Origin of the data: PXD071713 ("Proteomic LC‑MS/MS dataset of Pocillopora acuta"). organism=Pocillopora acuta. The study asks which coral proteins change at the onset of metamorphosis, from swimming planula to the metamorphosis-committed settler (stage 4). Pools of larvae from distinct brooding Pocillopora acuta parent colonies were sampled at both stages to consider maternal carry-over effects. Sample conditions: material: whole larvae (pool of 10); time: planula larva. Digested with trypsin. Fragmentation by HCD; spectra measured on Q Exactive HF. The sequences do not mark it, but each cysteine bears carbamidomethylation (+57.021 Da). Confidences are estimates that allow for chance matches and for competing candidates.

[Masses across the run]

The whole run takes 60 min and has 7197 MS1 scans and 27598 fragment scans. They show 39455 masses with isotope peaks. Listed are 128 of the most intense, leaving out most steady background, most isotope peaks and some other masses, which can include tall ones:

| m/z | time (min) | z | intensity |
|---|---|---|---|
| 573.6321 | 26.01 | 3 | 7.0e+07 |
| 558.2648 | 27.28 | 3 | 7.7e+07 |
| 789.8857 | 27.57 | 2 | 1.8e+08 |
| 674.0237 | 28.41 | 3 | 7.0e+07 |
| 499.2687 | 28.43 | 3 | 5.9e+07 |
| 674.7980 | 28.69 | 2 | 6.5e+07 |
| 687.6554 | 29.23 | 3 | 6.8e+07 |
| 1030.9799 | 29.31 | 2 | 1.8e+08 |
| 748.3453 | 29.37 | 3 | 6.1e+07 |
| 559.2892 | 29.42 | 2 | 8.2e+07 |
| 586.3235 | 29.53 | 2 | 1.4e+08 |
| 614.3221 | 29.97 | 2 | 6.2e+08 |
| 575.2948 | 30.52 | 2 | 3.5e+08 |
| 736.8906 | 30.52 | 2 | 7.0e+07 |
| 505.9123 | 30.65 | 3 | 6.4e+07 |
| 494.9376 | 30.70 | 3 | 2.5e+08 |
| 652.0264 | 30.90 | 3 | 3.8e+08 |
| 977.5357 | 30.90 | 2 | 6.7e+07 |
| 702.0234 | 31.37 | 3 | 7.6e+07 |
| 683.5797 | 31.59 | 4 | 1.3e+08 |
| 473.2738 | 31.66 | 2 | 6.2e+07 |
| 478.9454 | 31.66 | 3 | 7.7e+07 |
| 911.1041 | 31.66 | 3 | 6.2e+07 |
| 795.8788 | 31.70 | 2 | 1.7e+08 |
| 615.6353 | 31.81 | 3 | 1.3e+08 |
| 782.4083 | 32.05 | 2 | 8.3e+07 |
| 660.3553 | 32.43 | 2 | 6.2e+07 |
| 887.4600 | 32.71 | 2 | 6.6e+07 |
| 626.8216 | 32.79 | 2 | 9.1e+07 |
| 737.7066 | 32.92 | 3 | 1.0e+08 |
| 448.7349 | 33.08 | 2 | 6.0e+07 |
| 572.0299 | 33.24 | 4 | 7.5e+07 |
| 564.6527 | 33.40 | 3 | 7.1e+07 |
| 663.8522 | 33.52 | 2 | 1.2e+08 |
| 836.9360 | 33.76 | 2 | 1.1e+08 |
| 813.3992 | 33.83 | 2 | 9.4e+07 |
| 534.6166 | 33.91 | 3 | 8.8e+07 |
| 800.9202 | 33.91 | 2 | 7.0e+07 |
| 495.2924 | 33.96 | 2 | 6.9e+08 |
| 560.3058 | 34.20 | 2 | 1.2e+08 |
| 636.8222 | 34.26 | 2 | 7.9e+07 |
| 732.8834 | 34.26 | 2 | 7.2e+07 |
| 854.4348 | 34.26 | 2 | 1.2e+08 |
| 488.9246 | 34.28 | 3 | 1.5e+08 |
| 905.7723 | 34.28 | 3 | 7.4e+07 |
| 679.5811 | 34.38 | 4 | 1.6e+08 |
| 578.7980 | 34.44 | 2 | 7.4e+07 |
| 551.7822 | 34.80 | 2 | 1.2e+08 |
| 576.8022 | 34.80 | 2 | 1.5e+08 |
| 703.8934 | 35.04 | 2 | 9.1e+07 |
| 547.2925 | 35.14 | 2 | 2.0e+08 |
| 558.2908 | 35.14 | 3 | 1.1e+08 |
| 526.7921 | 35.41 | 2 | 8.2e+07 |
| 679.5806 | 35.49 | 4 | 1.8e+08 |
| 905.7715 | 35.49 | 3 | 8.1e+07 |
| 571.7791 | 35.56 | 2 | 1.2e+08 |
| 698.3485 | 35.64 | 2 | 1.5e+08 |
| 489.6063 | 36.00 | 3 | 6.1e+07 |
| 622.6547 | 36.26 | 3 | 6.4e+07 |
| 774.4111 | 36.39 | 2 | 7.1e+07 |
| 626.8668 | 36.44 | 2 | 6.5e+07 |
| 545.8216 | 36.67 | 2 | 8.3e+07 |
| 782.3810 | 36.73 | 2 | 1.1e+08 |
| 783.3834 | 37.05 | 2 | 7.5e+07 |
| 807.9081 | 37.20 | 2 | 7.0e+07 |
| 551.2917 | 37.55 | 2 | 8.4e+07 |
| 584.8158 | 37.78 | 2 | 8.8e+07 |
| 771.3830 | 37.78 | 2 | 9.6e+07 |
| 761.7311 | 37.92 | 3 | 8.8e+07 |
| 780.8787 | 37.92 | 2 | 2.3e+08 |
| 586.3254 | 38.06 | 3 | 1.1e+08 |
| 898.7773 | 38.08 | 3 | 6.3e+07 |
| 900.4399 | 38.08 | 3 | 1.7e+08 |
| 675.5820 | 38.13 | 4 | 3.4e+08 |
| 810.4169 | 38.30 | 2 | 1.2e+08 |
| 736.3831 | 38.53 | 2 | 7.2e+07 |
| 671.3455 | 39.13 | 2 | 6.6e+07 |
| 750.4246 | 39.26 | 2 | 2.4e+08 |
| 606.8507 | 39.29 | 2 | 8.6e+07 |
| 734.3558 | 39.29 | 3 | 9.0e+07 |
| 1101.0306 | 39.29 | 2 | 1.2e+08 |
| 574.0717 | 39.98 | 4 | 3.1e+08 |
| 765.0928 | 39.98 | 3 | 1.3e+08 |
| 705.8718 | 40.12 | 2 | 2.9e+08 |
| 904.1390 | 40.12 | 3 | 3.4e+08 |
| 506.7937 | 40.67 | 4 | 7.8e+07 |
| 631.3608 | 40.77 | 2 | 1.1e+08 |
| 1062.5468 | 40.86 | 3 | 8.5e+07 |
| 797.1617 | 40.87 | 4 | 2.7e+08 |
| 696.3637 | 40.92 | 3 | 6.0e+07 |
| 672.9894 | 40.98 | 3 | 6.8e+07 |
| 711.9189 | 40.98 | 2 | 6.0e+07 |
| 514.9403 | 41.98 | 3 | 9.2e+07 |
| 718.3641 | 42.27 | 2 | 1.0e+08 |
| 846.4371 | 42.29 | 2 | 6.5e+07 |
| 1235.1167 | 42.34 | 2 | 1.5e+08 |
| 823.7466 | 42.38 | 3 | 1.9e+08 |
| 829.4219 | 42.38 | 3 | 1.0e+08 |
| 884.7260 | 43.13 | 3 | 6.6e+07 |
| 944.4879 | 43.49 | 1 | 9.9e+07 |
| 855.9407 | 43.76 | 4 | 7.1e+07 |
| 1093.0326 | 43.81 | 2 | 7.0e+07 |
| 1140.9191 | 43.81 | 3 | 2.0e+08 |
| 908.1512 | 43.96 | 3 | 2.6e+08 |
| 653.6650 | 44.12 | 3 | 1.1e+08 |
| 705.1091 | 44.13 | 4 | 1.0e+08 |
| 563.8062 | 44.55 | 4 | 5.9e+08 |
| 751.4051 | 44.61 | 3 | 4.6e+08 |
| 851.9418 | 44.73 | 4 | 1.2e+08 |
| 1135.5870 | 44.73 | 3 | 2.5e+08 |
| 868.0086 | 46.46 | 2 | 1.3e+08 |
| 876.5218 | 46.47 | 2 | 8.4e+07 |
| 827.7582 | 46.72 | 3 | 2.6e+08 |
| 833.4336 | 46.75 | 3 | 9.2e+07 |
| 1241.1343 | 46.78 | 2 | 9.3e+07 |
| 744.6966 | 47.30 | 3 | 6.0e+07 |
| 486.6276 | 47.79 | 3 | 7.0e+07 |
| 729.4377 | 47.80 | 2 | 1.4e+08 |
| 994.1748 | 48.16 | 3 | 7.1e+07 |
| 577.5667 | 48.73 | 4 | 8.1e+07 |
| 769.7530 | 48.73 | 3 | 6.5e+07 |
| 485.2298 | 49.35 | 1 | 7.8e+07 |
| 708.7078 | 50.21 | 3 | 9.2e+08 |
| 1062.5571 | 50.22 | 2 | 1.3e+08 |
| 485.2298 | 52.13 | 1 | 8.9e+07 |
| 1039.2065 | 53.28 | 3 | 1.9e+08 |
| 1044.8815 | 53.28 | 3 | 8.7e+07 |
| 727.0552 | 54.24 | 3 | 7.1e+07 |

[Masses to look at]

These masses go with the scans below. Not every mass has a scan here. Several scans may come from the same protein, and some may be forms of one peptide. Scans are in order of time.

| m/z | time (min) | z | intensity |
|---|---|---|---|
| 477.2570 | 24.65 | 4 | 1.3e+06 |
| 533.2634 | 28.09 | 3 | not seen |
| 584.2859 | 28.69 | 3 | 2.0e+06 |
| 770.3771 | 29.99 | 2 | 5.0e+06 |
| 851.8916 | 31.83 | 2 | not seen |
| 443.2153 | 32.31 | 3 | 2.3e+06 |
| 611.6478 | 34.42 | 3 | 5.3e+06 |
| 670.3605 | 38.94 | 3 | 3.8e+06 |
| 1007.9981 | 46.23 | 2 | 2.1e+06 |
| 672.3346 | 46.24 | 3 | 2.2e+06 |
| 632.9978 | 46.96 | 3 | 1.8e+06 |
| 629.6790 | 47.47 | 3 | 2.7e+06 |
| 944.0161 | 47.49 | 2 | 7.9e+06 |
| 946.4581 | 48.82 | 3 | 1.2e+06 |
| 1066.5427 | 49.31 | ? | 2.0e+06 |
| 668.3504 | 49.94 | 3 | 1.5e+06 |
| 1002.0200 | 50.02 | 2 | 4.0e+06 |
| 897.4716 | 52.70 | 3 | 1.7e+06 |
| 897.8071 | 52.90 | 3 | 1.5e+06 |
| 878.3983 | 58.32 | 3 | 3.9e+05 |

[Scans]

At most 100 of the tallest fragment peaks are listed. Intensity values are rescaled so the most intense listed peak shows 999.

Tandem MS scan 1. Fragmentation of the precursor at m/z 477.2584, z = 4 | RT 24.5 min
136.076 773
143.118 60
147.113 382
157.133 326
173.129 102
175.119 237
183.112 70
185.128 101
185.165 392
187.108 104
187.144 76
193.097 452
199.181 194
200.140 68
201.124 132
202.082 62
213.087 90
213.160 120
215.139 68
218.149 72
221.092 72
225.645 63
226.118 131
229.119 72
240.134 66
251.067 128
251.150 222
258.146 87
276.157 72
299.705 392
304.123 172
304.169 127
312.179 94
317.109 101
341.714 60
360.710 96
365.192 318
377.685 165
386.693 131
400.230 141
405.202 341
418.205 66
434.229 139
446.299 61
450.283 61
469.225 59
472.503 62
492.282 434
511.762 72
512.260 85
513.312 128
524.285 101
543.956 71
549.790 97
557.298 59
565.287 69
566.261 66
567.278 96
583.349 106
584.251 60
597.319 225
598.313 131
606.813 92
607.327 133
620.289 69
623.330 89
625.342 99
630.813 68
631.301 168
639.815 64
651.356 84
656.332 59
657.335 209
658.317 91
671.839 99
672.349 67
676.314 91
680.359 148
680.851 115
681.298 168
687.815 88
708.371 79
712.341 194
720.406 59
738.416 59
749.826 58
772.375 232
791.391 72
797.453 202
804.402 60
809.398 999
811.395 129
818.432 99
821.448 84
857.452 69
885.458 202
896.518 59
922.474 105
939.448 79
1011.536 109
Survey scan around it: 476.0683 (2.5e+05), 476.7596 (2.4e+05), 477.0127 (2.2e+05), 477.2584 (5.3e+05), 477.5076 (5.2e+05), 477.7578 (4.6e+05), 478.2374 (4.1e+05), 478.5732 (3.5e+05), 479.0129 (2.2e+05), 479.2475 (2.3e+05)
Fragment ions: y1 +K (147.113); y4 +MYR (597.319); y5 +D (712.341); y6 +P (809.398); y6^2+ (405.202); y7 +L (922.474); y14^3+ (565.287); b2 +VL (213.160); y6-18 (791.391); a2 (185.165); imm Y (136.076)
Leading candidate: VLARPQATM[Oxidation]LPDMYRK
Confidence: good

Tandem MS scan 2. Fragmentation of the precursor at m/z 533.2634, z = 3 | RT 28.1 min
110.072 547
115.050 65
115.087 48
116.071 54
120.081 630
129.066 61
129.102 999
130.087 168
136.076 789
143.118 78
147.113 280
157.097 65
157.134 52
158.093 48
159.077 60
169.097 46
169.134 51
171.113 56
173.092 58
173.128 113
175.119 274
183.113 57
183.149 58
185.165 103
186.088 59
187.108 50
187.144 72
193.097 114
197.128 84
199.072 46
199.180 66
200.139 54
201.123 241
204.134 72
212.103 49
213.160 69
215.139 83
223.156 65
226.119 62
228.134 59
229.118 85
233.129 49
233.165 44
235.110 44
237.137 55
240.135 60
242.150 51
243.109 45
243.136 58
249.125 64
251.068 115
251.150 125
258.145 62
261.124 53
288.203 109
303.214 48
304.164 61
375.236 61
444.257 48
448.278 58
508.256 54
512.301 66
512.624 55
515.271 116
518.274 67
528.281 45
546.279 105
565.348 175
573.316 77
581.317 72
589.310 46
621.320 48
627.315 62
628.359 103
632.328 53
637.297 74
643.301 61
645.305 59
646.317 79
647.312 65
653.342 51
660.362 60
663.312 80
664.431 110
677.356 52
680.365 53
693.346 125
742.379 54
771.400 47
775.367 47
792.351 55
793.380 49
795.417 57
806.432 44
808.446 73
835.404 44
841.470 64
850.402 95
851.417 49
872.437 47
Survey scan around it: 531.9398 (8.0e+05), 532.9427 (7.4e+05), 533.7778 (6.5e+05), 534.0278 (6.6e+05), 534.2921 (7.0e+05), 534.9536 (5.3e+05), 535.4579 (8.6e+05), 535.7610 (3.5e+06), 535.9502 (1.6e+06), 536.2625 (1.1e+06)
Fragment ions: y1 +K (147.113); y5 (663.312); y6 +E (792.351); y12^2+ (742.379); b5 (546.279); b6 +F (693.346); b7 +L (806.432); y1-18 (129.102); y1-17 (130.087); y5-18 (645.305); b4-18^2+ (229.118); imm H (110.072); imm F (120.081); imm Y (136.076)
Leading candidate: NRGFAFLEYESHK
Confidence: firm

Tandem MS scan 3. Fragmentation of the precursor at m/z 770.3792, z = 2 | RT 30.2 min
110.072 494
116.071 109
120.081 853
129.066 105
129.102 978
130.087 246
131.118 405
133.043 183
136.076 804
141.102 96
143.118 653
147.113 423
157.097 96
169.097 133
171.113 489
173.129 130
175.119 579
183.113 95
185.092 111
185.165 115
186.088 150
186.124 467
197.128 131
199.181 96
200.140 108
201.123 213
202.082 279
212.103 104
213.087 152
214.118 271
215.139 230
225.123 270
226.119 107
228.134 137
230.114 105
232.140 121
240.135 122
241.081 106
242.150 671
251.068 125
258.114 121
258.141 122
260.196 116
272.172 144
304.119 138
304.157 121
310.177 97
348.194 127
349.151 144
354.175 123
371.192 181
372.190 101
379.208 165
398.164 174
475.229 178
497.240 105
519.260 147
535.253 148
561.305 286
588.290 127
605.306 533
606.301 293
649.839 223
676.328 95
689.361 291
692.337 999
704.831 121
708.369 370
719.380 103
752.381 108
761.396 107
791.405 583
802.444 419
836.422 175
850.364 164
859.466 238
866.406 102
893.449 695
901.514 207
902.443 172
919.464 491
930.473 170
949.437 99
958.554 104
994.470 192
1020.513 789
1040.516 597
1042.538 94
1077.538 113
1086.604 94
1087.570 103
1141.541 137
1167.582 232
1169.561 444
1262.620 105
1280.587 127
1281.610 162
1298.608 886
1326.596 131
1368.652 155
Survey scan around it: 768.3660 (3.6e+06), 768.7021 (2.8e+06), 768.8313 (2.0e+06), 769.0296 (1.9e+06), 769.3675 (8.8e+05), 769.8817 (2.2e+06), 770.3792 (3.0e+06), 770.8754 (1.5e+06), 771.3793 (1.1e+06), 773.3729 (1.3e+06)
Fragment ions: y1 +R (175.119); y5 (561.305); y6 +F (708.369); y7 +Q (836.422); y8 +G (893.449); y9 +F (1040.516); y10 +E (1169.561); y11 +E (1298.608); b2 +LQ (242.150); b3 +E (371.192); y11-18 (1280.587); y12-18^2+ (704.831); b2-17 (225.123); imm F (120.081)
Leading candidate: LQEEFGQFGTVER
Confidence: firm
Further peaks fit a co-eluting peptide: AVSNFTQVSPEFGR [z=2] - b2 (171.113); y2 (232.140); b4 (372.190); y3 (379.208); b5 (519.260); y5 (605.306); y6 (692.337); y7 (791.405); y8 (919.464); y9 (1020.513); y10 (1167.582); y12 (1368.652)

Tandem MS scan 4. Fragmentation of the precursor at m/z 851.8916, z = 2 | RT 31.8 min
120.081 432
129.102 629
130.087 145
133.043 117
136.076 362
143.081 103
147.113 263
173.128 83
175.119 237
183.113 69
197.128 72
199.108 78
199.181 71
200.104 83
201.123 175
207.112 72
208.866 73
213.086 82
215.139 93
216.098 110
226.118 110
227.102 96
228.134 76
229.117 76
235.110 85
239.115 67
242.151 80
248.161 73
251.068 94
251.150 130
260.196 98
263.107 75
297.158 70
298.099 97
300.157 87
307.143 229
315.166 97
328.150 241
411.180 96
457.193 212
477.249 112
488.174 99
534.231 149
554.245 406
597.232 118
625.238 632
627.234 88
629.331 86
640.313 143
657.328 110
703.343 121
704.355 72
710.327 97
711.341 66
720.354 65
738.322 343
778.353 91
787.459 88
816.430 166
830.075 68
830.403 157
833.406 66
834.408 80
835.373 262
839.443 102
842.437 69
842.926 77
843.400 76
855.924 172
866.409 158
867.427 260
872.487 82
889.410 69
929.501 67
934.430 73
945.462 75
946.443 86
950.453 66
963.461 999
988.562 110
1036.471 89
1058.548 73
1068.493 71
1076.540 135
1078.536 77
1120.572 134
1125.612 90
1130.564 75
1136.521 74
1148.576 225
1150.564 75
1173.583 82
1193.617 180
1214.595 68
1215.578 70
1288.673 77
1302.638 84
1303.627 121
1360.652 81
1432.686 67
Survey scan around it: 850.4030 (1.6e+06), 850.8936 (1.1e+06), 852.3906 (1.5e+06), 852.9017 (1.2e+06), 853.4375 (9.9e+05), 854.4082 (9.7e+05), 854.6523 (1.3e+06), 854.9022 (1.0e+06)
Fragment ions: y1 +R (175.119); y5 (703.343); y6 +L (816.430); y7 +I (929.501); y8 +E (1058.548); y9 +D (1173.583); y10 +E (1302.638); b2 +AA (143.081); b6-18 (627.234); imm Y (136.076)
Leading candidate: AAEEEDEILYTYTR
Confidence: good

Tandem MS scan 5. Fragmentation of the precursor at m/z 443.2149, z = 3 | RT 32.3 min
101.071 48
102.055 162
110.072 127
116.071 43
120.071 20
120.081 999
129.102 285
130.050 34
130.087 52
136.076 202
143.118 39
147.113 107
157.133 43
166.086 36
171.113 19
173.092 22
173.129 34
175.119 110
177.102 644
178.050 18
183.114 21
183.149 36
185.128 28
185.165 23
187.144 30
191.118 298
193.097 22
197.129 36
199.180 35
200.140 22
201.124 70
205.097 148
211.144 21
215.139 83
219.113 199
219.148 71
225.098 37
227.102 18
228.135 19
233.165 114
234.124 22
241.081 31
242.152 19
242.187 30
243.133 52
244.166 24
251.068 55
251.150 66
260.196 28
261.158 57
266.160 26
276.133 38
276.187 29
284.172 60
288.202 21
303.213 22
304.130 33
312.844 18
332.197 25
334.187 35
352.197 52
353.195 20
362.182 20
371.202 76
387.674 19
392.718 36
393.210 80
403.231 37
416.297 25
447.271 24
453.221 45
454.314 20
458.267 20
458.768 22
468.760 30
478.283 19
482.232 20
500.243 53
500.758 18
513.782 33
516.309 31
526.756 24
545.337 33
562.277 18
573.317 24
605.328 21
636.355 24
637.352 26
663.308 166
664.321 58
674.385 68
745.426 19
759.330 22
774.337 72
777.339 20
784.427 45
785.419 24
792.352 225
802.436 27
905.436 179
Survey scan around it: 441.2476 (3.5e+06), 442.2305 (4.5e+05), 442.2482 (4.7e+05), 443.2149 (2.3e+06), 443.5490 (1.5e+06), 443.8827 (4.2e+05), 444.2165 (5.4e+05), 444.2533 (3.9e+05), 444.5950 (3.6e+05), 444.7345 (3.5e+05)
Relative to scan 2, the neutral mass is about 270.15 Da lighter. Shared peaks include scan 2's y1, y5 and y6. Moved by the same mass: scan 2's b5 to 276.133 (b3 here).
Fragment ions: y1 +K (147.113); y2 +H (284.172); y3 +S (371.202); y4 +E (500.243); y5 +Y (663.308); y6 +E (792.352); y7 +L (905.436); y7^2+ (453.221); y8^2+ +F (526.756); y9^2+ +A (562.277); b2 +GF (205.097); b3 +A (276.133); y1-18 (129.102); y1-17 (130.087); y2-18 (266.160); y3-18 (353.195); y4-18 (482.232); y6-18 (774.337); y6-18^2+ (387.674); a2 (177.102); parent^2+ (664.321); internal FA-28 (191.118); internal LE-28 (215.139); internal FA (219.113); internal SH (225.098); internal FL-28 (233.165); internal LE (243.133); internal FL (261.158); internal AFL (332.197); imm E (102.055); imm H (110.072); imm F (120.081); imm Y (136.076)
Leading candidate: GFAFLEYESHK
Confidence: firm
Further peaks fit a co-eluting peptide: IHTLEEELQEELKR [z=4] - y1 (175.119); b2 (251.150); y2 (303.213); b3 (352.197); y3 (416.297); y4 (545.337); y5 (674.385); y6 (802.436)

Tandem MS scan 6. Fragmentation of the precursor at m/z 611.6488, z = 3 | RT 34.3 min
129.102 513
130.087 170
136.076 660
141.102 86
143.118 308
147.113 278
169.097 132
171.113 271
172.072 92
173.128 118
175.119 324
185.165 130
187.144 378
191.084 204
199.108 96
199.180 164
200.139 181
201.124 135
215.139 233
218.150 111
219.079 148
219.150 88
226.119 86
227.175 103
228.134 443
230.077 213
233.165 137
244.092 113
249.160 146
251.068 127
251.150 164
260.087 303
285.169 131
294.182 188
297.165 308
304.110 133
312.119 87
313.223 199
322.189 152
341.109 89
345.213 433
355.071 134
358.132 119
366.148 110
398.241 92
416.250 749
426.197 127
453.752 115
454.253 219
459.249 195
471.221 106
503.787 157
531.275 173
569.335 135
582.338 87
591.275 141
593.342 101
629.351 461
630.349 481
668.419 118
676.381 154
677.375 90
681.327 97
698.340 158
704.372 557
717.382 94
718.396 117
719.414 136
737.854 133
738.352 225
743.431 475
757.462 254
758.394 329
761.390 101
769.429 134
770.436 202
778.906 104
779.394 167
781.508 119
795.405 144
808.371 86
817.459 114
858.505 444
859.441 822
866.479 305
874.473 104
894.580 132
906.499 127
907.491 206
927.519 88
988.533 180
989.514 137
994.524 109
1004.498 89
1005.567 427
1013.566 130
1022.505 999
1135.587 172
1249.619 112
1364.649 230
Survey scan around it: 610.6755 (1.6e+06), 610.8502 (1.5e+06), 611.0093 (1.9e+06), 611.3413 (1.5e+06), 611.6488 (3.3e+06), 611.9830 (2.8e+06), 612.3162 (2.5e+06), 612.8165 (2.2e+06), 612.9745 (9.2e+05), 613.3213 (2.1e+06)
Fragment ions: y1 +R (175.119); y2 +F (322.189); y3 +H (459.249); y5 +GL (629.351); y6 +E (758.394); y7 +T (859.441); y8 +Y (1022.505); y9 +I (1135.587); y10 +N (1249.619); y11 +N[Deamidated] (1364.649); b2 +IG (171.113); b3 +G (228.134); b7 (698.340); y8-18 (1004.498); y12-18^2+ (737.854); y12-17^2+ (738.352); b7-17 (681.327); a2 (143.118); a3 (200.139); internal IQN[Deamidated]N (471.221); imm Y (136.076)
Leading candidate: IGGIQN[Deamidated]NIYTEGLHFR
Confidence: tentative
Alternatives: IGGIQNN[Deamidated]IYTEGLHFR (speculative); IGGIQ[Deamidated]NNIYTEGLHFR (speculative)
The site of the modification is ambiguous.

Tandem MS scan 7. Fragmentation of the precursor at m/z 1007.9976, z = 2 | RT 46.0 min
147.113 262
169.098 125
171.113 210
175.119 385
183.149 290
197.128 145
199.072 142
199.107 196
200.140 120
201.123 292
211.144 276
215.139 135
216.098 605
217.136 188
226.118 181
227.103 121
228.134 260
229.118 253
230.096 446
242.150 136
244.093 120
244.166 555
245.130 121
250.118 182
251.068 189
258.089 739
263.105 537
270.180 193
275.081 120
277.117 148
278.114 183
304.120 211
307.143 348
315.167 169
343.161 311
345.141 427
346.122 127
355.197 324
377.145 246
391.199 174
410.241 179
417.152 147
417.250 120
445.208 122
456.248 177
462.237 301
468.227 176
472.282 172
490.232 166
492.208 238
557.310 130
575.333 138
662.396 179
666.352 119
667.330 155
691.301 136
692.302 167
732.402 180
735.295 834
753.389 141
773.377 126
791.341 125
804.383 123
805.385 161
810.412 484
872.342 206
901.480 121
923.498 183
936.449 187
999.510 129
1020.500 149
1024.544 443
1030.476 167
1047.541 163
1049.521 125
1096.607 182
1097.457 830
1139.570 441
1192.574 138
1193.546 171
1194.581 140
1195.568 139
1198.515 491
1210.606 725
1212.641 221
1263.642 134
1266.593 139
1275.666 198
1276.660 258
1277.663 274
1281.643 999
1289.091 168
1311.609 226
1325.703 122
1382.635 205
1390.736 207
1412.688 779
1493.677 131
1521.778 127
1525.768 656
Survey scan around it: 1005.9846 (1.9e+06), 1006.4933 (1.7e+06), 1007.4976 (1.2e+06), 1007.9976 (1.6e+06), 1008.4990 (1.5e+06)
Fragment ions: y1 +R (175.119); y6 (666.352); y7 +S (753.389); y8 +G (810.412); y9 +L (923.498); y10 +T (1024.544); y11 +D (1139.570); y12 +A (1210.606); y13 +A (1281.643); y14 +M (1412.688); y15 +L (1525.768); b2 +FD (263.105); b4 +GG (377.145); b5 +I (490.232); b8 +LMA (805.385); y13-18 (1263.642); a5 (462.237); internal GGI (228.134); internal DGGI (343.161)
Leading candidate: FDGGILMAADTLGSYGSLAR
Confidence: firm

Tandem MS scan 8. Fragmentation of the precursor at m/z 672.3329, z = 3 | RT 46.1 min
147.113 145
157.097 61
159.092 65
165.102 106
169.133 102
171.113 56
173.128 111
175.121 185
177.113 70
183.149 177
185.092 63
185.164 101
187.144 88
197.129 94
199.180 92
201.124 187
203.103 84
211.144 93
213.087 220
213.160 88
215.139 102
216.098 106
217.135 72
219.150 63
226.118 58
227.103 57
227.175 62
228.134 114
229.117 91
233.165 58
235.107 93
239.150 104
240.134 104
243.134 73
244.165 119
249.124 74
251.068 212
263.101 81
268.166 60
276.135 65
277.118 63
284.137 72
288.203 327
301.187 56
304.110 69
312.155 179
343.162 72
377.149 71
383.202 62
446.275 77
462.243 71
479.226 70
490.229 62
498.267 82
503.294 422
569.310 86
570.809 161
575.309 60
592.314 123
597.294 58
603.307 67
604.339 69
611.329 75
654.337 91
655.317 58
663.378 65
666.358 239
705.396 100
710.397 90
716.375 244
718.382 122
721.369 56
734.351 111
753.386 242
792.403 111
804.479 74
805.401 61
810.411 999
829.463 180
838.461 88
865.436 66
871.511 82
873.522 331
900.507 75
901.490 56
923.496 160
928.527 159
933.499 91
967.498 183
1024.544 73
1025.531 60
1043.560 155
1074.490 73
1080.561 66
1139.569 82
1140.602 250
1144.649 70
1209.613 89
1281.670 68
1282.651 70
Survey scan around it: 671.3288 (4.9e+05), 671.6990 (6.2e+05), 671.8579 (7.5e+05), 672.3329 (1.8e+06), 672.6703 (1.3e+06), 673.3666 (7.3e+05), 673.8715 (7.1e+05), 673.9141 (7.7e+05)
The same neutral mass as scan 7, in a different charge state and at about the same time. Recurring here: scan 7's b8, y1, y6, y7, y8, y9, y10 and y11.
Fragment ions: y1 +R (175.121); y4 +SLA (446.275); y5 +G (503.294); y6 +Y (666.358); y7 +S (753.386); y8 +G (810.411); y9 +L (923.496); y9^2+ (462.243); y10 +T (1024.544); y11 +D (1139.569); b2 +FD (263.101); b4 +GG (377.149); b5 +I (490.229); b6 +L (603.307); b7 +M (734.351); b8 +A (805.401); y8-18 (792.403); y12-17^2+ (597.294); b11-18 (1074.490); a2 (235.107); internal GGI (228.134); internal DGGI (343.162)
Leading candidate: FDGGILMAADTLGSYGSLAR
Confidence: firm

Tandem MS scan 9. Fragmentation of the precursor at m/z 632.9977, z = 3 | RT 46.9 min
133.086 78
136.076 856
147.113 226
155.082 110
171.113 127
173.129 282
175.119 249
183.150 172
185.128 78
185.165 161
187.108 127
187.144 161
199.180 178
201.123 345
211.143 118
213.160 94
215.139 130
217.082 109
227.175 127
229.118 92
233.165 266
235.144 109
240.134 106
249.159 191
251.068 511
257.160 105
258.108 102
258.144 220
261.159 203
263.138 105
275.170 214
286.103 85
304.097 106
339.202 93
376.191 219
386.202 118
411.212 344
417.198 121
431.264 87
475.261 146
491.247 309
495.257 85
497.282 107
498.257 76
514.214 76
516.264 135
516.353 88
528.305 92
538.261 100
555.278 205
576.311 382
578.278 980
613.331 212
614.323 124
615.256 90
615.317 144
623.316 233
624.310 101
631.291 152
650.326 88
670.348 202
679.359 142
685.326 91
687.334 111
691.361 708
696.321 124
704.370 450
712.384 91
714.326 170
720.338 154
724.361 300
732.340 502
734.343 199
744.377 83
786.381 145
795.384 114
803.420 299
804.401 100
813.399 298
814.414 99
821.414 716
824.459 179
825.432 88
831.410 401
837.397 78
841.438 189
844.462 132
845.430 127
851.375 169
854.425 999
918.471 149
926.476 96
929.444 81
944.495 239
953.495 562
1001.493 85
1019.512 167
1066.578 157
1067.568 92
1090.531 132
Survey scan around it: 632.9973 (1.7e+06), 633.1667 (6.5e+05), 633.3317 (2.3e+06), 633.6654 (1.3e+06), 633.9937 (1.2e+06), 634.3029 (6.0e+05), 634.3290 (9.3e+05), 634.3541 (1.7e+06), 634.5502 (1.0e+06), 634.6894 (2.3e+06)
Fragment ions: y1 +K (147.113); y2 +Q (275.170); y4 +SE (491.247); y5 +S (578.278); y6 +L (691.361); y7 +Y (854.425); y8 +V (953.495); y9 +I (1066.578); b2 +VT (201.123); b5 +SDL (516.264); b7 +TD (732.340); b8 +V (831.410); b9 +I (944.495); y2-18 (257.160); y2-17 (258.144); y3-18 (386.202); y7-17 (837.397); b5-18 (498.257); b7-18 (714.326); b8-18 (813.399); b9-18 (926.476); a2 (173.129); internal TSDL (417.198); imm Y (136.076)
Leading candidate: VTSDLTDVIVYLSSEQK
Confidence: firm

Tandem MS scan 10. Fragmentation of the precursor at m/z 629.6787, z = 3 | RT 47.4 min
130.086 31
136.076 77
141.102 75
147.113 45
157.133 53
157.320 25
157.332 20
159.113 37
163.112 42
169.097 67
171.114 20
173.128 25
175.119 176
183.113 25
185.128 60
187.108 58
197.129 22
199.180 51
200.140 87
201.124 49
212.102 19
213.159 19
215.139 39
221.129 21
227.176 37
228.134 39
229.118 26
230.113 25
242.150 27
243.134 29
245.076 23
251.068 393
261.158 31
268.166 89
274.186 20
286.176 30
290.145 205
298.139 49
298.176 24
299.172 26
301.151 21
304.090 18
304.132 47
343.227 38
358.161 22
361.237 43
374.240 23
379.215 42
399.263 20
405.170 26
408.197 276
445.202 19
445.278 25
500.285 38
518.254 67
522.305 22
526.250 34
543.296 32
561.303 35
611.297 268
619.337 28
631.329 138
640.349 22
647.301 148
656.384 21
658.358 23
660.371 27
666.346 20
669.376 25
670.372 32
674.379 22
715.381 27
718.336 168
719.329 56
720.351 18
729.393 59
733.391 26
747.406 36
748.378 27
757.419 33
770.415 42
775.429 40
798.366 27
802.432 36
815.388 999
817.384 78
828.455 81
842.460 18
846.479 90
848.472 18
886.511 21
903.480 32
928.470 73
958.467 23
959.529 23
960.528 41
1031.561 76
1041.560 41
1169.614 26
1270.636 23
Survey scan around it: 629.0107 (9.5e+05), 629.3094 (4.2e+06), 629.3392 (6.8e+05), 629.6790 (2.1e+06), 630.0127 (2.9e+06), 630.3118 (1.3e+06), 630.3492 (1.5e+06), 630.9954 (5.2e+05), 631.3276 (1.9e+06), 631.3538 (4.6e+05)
Fragment ions: y1 +R (175.119); y2 +D (290.145); y3 +D (405.170); y4 +L (518.254); y5 +E (647.301); y6 +A (718.336); y7 +P (815.388); y7^2+ (408.197); y8 +L (928.470); y9 +L (1041.560); y11 +GA (1169.614); b2 +VS (187.108); b3 +V (286.176); b4 +I (399.263); b8 (775.429); b9 +A (846.479); y7-17 (798.366); y16-17^2+ (842.460); b2-18 (169.097); b3-18 (268.166); b8-18 (757.419); b9-18 (828.455); a2 (159.113); internal AL-28 (157.133); internal AL (185.128); internal LL-28 (199.180); internal LD-28 (201.124); internal ATG-18 (212.102); internal VI (213.159); internal EL-28 (215.139); internal LL (227.176); internal LD (229.118); internal ATG (230.113); internal GAL (242.150); internal EL (243.134); internal IF (261.158); internal PAE (298.139); internal ATGA (301.151); internal ELD (358.161); internal PAELD (526.250)
Leading candidate: VSVIFATGALLPAELDDR
Confidence: firm

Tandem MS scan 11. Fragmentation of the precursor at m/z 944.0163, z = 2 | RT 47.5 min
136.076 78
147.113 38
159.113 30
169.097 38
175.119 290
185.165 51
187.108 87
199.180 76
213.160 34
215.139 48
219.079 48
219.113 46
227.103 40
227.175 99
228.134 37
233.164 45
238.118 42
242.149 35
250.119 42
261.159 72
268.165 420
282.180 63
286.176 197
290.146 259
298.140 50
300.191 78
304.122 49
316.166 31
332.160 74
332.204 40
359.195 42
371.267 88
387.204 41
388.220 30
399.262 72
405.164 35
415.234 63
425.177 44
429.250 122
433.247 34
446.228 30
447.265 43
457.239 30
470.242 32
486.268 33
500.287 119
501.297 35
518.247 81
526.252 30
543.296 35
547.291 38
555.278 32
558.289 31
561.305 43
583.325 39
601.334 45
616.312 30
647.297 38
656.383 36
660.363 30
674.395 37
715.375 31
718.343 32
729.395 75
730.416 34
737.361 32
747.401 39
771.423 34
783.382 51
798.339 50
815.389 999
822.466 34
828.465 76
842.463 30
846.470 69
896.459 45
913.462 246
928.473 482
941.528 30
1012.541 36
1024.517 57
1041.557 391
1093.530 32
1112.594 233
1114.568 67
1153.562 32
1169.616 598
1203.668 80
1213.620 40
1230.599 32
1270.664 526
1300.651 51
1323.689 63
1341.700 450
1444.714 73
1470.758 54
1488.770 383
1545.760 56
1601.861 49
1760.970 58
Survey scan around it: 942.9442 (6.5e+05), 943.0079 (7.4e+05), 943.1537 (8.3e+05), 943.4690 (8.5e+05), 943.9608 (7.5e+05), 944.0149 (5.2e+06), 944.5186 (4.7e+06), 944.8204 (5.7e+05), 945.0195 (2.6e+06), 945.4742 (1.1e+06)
Same neutral mass as scan 10, at another charge and at about the same time. Recurring here: that scan's y1, y2, y5, y6, y7, y8, y9 and y11.
Fragment ions: y1 +R (175.119); y2 +D (290.146); y5 +ELD (647.297); y6 +A (718.343); y7 +P (815.389); y8 +L (928.473); y9 +L (1041.557); y10 +A (1112.594); y11 +G (1169.616); y12 +T (1270.664); y13 +A (1341.700); y14 +F (1488.770); y15 +I (1601.861); b2 +VS (187.108); b3 +V (286.176); b4 +I (399.262); b9 (846.470); y13-18 (1323.689); y14-18 (1470.758); b2-18 (169.097); b3-18 (268.165); b9-18 (828.465); a2 (159.113); a4 (371.267); internal VI-28 (185.165); internal LL-28 (199.180); internal VI (213.160); internal FA (219.113); internal LL (227.175); internal IF-28 (233.164); internal GAL (242.149); internal IF (261.159); internal LPA (282.180); internal PAE (298.140); internal SVI (300.191); internal IFAT (433.247); internal PAELD (526.252)
Leading candidate: VSVIFATGALLPAELDDR
Confidence: firm

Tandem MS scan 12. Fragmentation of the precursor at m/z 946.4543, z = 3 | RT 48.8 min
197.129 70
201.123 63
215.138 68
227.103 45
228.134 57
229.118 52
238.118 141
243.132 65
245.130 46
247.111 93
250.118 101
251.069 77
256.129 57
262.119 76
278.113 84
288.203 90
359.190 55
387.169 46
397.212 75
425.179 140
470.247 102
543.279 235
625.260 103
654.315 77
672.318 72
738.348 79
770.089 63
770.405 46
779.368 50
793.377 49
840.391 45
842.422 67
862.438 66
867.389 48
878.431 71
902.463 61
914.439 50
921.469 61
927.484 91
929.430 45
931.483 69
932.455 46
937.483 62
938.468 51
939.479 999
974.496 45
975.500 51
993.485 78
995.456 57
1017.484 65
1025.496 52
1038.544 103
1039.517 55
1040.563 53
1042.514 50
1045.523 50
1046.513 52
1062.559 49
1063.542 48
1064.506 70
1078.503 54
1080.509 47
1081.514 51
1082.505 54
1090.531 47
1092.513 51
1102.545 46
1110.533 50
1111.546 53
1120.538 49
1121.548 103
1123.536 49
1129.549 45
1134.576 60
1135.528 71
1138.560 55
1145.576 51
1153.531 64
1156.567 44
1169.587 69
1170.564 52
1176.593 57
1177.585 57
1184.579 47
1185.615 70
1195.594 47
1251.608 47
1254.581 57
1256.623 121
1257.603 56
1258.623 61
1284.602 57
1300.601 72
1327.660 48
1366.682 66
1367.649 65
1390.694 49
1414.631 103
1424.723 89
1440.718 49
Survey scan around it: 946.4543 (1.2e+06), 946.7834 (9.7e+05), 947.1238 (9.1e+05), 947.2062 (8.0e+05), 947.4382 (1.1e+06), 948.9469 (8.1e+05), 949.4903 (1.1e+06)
Fragment ions: y6 (738.348); y24^2+ (1367.649); b6 (625.260); b14^2+ (779.368); y9-18 (1017.484); b12-18^2+ (672.318); b23-18^2+ (1257.603)
Leading candidate: TPSHDSERLHSNVPENVPTSPYSER with an M+2 precursor
Confidence: tentative

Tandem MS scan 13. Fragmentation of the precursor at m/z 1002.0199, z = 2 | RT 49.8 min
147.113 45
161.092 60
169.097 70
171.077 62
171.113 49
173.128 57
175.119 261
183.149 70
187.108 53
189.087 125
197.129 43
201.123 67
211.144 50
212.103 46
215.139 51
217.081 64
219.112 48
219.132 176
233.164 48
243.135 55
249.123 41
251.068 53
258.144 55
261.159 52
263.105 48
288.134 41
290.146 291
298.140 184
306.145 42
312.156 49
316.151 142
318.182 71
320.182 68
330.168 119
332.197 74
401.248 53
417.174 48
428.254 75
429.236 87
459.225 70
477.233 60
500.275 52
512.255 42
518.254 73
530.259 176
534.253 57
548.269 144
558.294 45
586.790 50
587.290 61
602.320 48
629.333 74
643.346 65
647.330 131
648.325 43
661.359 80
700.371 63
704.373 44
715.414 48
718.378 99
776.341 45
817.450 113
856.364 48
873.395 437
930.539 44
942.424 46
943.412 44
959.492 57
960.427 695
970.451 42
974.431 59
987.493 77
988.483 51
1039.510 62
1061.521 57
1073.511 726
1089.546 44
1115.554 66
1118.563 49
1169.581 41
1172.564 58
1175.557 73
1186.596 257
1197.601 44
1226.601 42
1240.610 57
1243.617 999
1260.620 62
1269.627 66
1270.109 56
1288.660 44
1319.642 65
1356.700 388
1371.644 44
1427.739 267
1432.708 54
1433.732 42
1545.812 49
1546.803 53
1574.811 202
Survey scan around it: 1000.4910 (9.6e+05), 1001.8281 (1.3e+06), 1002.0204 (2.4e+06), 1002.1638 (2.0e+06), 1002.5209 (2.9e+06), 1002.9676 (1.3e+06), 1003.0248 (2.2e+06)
Fragment ions: y1 +R (175.119); y2 +D (290.146); y4 +LD (518.254); y6 +EE (776.341); y7 +P (873.395); y8 +S (960.427); y9 +L (1073.511); y10 +I (1186.596); y11 +G (1243.617); y12 +L (1356.700); y13 +A (1427.739); y14 +F (1574.811); b2 +VS (187.108); b3 +E (316.151); b4 +I (429.236); b8 (817.450); b9 +I (930.539); y7-17 (856.364); y8-18 (942.424); y10-17 (1169.581); y11-17 (1226.601); b2-18 (169.097); b3-18 (298.140); b5-18 (558.294); b6-18 (629.333); internal LG (171.113); internal LS-28 (173.128); internal SE-28 (189.087); internal LS (201.123); internal EI-28 (215.139); internal SE (217.081); internal FA (219.112); internal IF-28 (233.164); internal EI (243.135); internal IF (261.159); internal SEI-18 (312.156); internal SEI (330.168); internal IFA (332.197); internal SEIF (477.233)
Leading candidate: VSEIFALGILSPEELDDR
Confidence: firm

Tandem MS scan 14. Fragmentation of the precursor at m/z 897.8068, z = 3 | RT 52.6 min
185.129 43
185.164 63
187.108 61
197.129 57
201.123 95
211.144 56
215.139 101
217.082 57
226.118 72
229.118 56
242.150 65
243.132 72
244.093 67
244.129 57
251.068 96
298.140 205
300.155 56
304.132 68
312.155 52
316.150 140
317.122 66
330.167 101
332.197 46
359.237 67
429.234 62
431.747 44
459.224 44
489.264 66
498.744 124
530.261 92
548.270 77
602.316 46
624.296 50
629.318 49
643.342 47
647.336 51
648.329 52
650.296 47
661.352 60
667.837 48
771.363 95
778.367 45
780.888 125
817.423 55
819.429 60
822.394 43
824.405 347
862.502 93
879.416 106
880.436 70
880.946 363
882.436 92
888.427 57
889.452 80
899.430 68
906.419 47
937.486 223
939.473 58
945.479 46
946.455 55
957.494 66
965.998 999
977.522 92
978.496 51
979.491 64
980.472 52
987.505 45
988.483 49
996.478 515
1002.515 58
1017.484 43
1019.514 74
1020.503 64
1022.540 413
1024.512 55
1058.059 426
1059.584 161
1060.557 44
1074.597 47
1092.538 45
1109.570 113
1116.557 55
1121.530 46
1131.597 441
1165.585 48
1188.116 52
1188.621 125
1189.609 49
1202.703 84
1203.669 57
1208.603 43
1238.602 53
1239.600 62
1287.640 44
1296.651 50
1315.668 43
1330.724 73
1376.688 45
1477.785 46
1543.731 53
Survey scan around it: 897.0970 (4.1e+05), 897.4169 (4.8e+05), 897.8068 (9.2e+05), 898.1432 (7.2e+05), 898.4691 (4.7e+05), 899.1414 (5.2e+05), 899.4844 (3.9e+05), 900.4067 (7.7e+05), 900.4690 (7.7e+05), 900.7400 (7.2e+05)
Fragment ions: y3 +ALR (359.237); y7 (862.502); y7^2+ (431.747); y8 +D (977.522); y8^2+ (489.264); y9 +D (1092.538); y11^2+ +EL (667.837); y13^2+ +PE (780.888); y14^2+ +S (824.405); y15^2+ +L (880.946); y16^2+ +I (937.486); y17^2+ +G (965.998); y18^2+ +L (1022.540); y19^2+ +A (1058.059); y20^2+ +F (1131.597); b2 +VS (187.108); b3 +E (316.150); b4 +I (429.234); b6 +FA (647.336); y13-17 (1543.731); y17-17^2+ (957.494); y23-17^2+ (1287.640); b3-18 (298.140); b19-18^2+ (1019.514); internal AL (185.129); internal LS (201.123); internal EI-28 (215.139); internal SE (217.082); internal LD (229.118); internal ALG (242.150); internal EI (243.132); internal SEI-18 (312.155); internal SEI (330.167); internal IFA (332.197)
Leading candidate: VSEIFALGILSPEELDDRAFEALR with an M+1 precursor
Confidence: firm

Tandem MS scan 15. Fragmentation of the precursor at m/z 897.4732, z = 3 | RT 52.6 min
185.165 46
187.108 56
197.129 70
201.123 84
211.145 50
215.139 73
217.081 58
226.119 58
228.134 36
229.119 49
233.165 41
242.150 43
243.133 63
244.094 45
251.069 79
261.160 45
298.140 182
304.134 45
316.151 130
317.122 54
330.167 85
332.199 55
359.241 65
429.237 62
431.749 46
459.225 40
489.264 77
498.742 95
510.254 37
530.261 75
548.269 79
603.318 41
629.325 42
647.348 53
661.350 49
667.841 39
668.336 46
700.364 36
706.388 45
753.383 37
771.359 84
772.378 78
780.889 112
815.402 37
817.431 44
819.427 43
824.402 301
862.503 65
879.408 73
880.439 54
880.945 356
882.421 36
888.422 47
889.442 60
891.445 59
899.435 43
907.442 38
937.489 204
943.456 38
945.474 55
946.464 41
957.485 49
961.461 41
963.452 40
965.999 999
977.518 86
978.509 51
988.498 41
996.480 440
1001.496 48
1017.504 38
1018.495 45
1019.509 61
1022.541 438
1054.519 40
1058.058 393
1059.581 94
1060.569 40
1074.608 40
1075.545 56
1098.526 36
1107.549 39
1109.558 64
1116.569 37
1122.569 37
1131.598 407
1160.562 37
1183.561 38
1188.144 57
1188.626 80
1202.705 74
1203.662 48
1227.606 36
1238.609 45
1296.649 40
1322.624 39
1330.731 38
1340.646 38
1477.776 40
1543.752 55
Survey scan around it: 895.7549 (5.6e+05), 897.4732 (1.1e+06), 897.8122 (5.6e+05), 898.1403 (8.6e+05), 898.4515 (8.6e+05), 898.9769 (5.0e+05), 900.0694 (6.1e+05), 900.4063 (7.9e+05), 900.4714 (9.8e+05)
Relative to scan 13, the neutral mass is about 687.37 Da heavier. The peaks in common include that scan's b2, b3 and b4. Moved by the same mass: that scan's y2 to 977.518 (y8 here).
Fragment ions: y3 +ALR (359.241); y6 +AFE (706.388); y7^2+ +R (431.749); y8 +D (977.518); y8^2+ (489.264); y10^2+ +LD (603.318); y11^2+ +E (667.841); y13^2+ +PE (780.889); y14^2+ +S (824.402); y15^2+ +L (880.945); y16^2+ +I (937.489); y17^2+ +G (965.999); y18^2+ +L (1022.541); y19^2+ +A (1058.058); y20^2+ +F (1131.598); y21^2+ +I (1188.144); b2 +VS (187.108); b3 +E (316.151); b4 +I (429.237); b6 +FA (647.348); y13-17 (1543.752); y13-17^2+ (772.378); y14-18^2+ (815.402); y17-17^2+ (957.485); b3-18 (298.140); b6-18 (629.325); internal LS (201.123); internal EI-28 (215.139); internal SE (217.081); internal LD (229.119); internal IF-28 (233.165); internal ALG (242.150); internal EI (243.133); internal IF (261.160); internal SEI (330.167); internal IFA (332.199)
Leading candidate: VSEIFALGILSPEELDDRAFEALR
Confidence: firm

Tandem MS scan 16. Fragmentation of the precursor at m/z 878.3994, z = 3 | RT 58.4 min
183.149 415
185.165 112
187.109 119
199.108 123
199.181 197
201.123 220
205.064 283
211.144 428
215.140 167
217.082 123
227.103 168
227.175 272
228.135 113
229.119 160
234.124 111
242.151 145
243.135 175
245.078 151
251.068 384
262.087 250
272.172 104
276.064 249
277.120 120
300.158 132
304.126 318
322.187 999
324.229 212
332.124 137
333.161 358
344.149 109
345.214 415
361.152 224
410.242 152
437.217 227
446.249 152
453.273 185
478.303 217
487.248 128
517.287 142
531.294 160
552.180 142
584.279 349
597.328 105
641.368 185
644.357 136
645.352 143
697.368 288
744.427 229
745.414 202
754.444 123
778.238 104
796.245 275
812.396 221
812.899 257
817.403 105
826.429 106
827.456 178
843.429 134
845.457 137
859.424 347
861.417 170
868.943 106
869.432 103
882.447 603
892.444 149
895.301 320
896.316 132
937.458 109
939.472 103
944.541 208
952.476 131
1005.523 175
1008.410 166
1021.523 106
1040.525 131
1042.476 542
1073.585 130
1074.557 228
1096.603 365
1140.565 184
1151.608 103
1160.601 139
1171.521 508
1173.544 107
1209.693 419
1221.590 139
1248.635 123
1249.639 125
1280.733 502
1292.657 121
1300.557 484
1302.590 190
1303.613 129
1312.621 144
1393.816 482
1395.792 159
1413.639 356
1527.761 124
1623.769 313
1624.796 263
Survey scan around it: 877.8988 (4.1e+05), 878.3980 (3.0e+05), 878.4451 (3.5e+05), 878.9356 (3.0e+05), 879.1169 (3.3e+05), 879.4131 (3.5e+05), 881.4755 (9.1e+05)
Fragment ions: y2 +FR (322.187); y3 +D (437.217); y4 +F (584.279); y5 +I (697.368); y7 +GQ (882.447); y8 +C (1042.476); y9 +E (1171.521); y10 +E (1300.557); y11 +L (1413.639); y13 +PL (1623.769); y13^2+ (812.396); y14^2+ +I (868.943); y17^2+ +DEV (1040.525); b2 +DC (276.064); b4 +FE (552.180); b6 +DE (796.245); b7 +V (895.301); b8 +I (1008.410); b6-18 (778.238); internal IPL (324.229); internal PLLE (453.273); y13^2+ isotope (812.899)
Leading candidate: DCFEDEVIPLLEECGQIFDFR with an M+2 precursor
Confidence: firm

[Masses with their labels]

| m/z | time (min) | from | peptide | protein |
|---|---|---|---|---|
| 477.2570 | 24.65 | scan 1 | VLARPQATM[Oxidation]LPDMYRK | Prohibitin (A0A3M6U4C7) |
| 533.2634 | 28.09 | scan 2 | NRGFAFLEYESHK | RRM domain-containing protein (A0AAU9WPL6) |
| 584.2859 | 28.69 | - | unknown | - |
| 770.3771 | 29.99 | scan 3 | LQEEFGQFGTVER | RRM domain-containing protein (A0AAU9WPL6) |
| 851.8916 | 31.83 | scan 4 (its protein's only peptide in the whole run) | AAEEEDEILYTYTR | Helicase domino (A0A3M6T8R9) (rests on one peptide) |
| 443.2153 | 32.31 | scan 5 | GFAFLEYESHK | RRM domain-containing protein (A0AAU9WPL6) |
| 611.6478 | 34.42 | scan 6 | IGGIQN[Deamidated]NIYTEGLHFR (site uncertain) | Prohibitin (A0A3M6U4C7) |
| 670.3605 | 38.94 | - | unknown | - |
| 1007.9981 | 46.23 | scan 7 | FDGGILMAADTLGSYGSLAR | Proteasome subunit beta type-4 (A0AAU9XDV1) |
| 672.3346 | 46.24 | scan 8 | FDGGILMAADTLGSYGSLAR | Proteasome subunit beta type-4 (A0AAU9XDV1) |
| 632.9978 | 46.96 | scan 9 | VTSDLTDVIVYLSSEQK | RRM domain-containing protein (A0AAU9WPL6) |
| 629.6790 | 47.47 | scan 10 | VSVIFATGALLPAELDDR | a variant or close relative of RRM domain-containing protein (A0AAU9WPL6) |
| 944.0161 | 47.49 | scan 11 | VSVIFATGALLPAELDDR | a variant or close relative of RRM domain-containing protein (A0AAU9WPL6) |
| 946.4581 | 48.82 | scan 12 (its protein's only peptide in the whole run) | TPSHDSERLHSNVPENVPTSPYSER with an M+2 precursor (only a guess) | Helicase domino (A0A3M6T8R9), if the peptide is right (rests on one peptide) |
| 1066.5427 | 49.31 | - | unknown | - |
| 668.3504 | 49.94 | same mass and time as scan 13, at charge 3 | VSEIFALGILSPEELDDR | RRM domain-containing protein (A0AAU9WPL6) |
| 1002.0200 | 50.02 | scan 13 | VSEIFALGILSPEELDDR | RRM domain-containing protein (A0AAU9WPL6) |
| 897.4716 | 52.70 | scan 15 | VSEIFALGILSPEELDDRAFEALR | RRM domain-containing protein (A0AAU9WPL6) |
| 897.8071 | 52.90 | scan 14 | VSEIFALGILSPEELDDRAFEALR with an M+1 precursor | RRM domain-containing protein (A0AAU9WPL6) |
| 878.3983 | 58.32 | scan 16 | DCFEDEVIPLLEECGQIFDFR with an M+2 precursor | a variant or close relative of RRM domain-containing protein (A0AAU9WPL6) |

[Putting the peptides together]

- Scans 1 and 6: 2 peptides of Prohibitin (pdam_00010989, A0A3M6U4C7, Pocillopora damicornis). These scans cover residues 55-70 and 107-122 of its 275 residues.
- Scans 2, 3, 5, 9, 10, 11, 13, 14, 15 and 16: 8 peptides of RRM domain-containing protein (PMEA_00009247, A0AAU9WPL6, Pocillopora meandrina) or of its close relatives.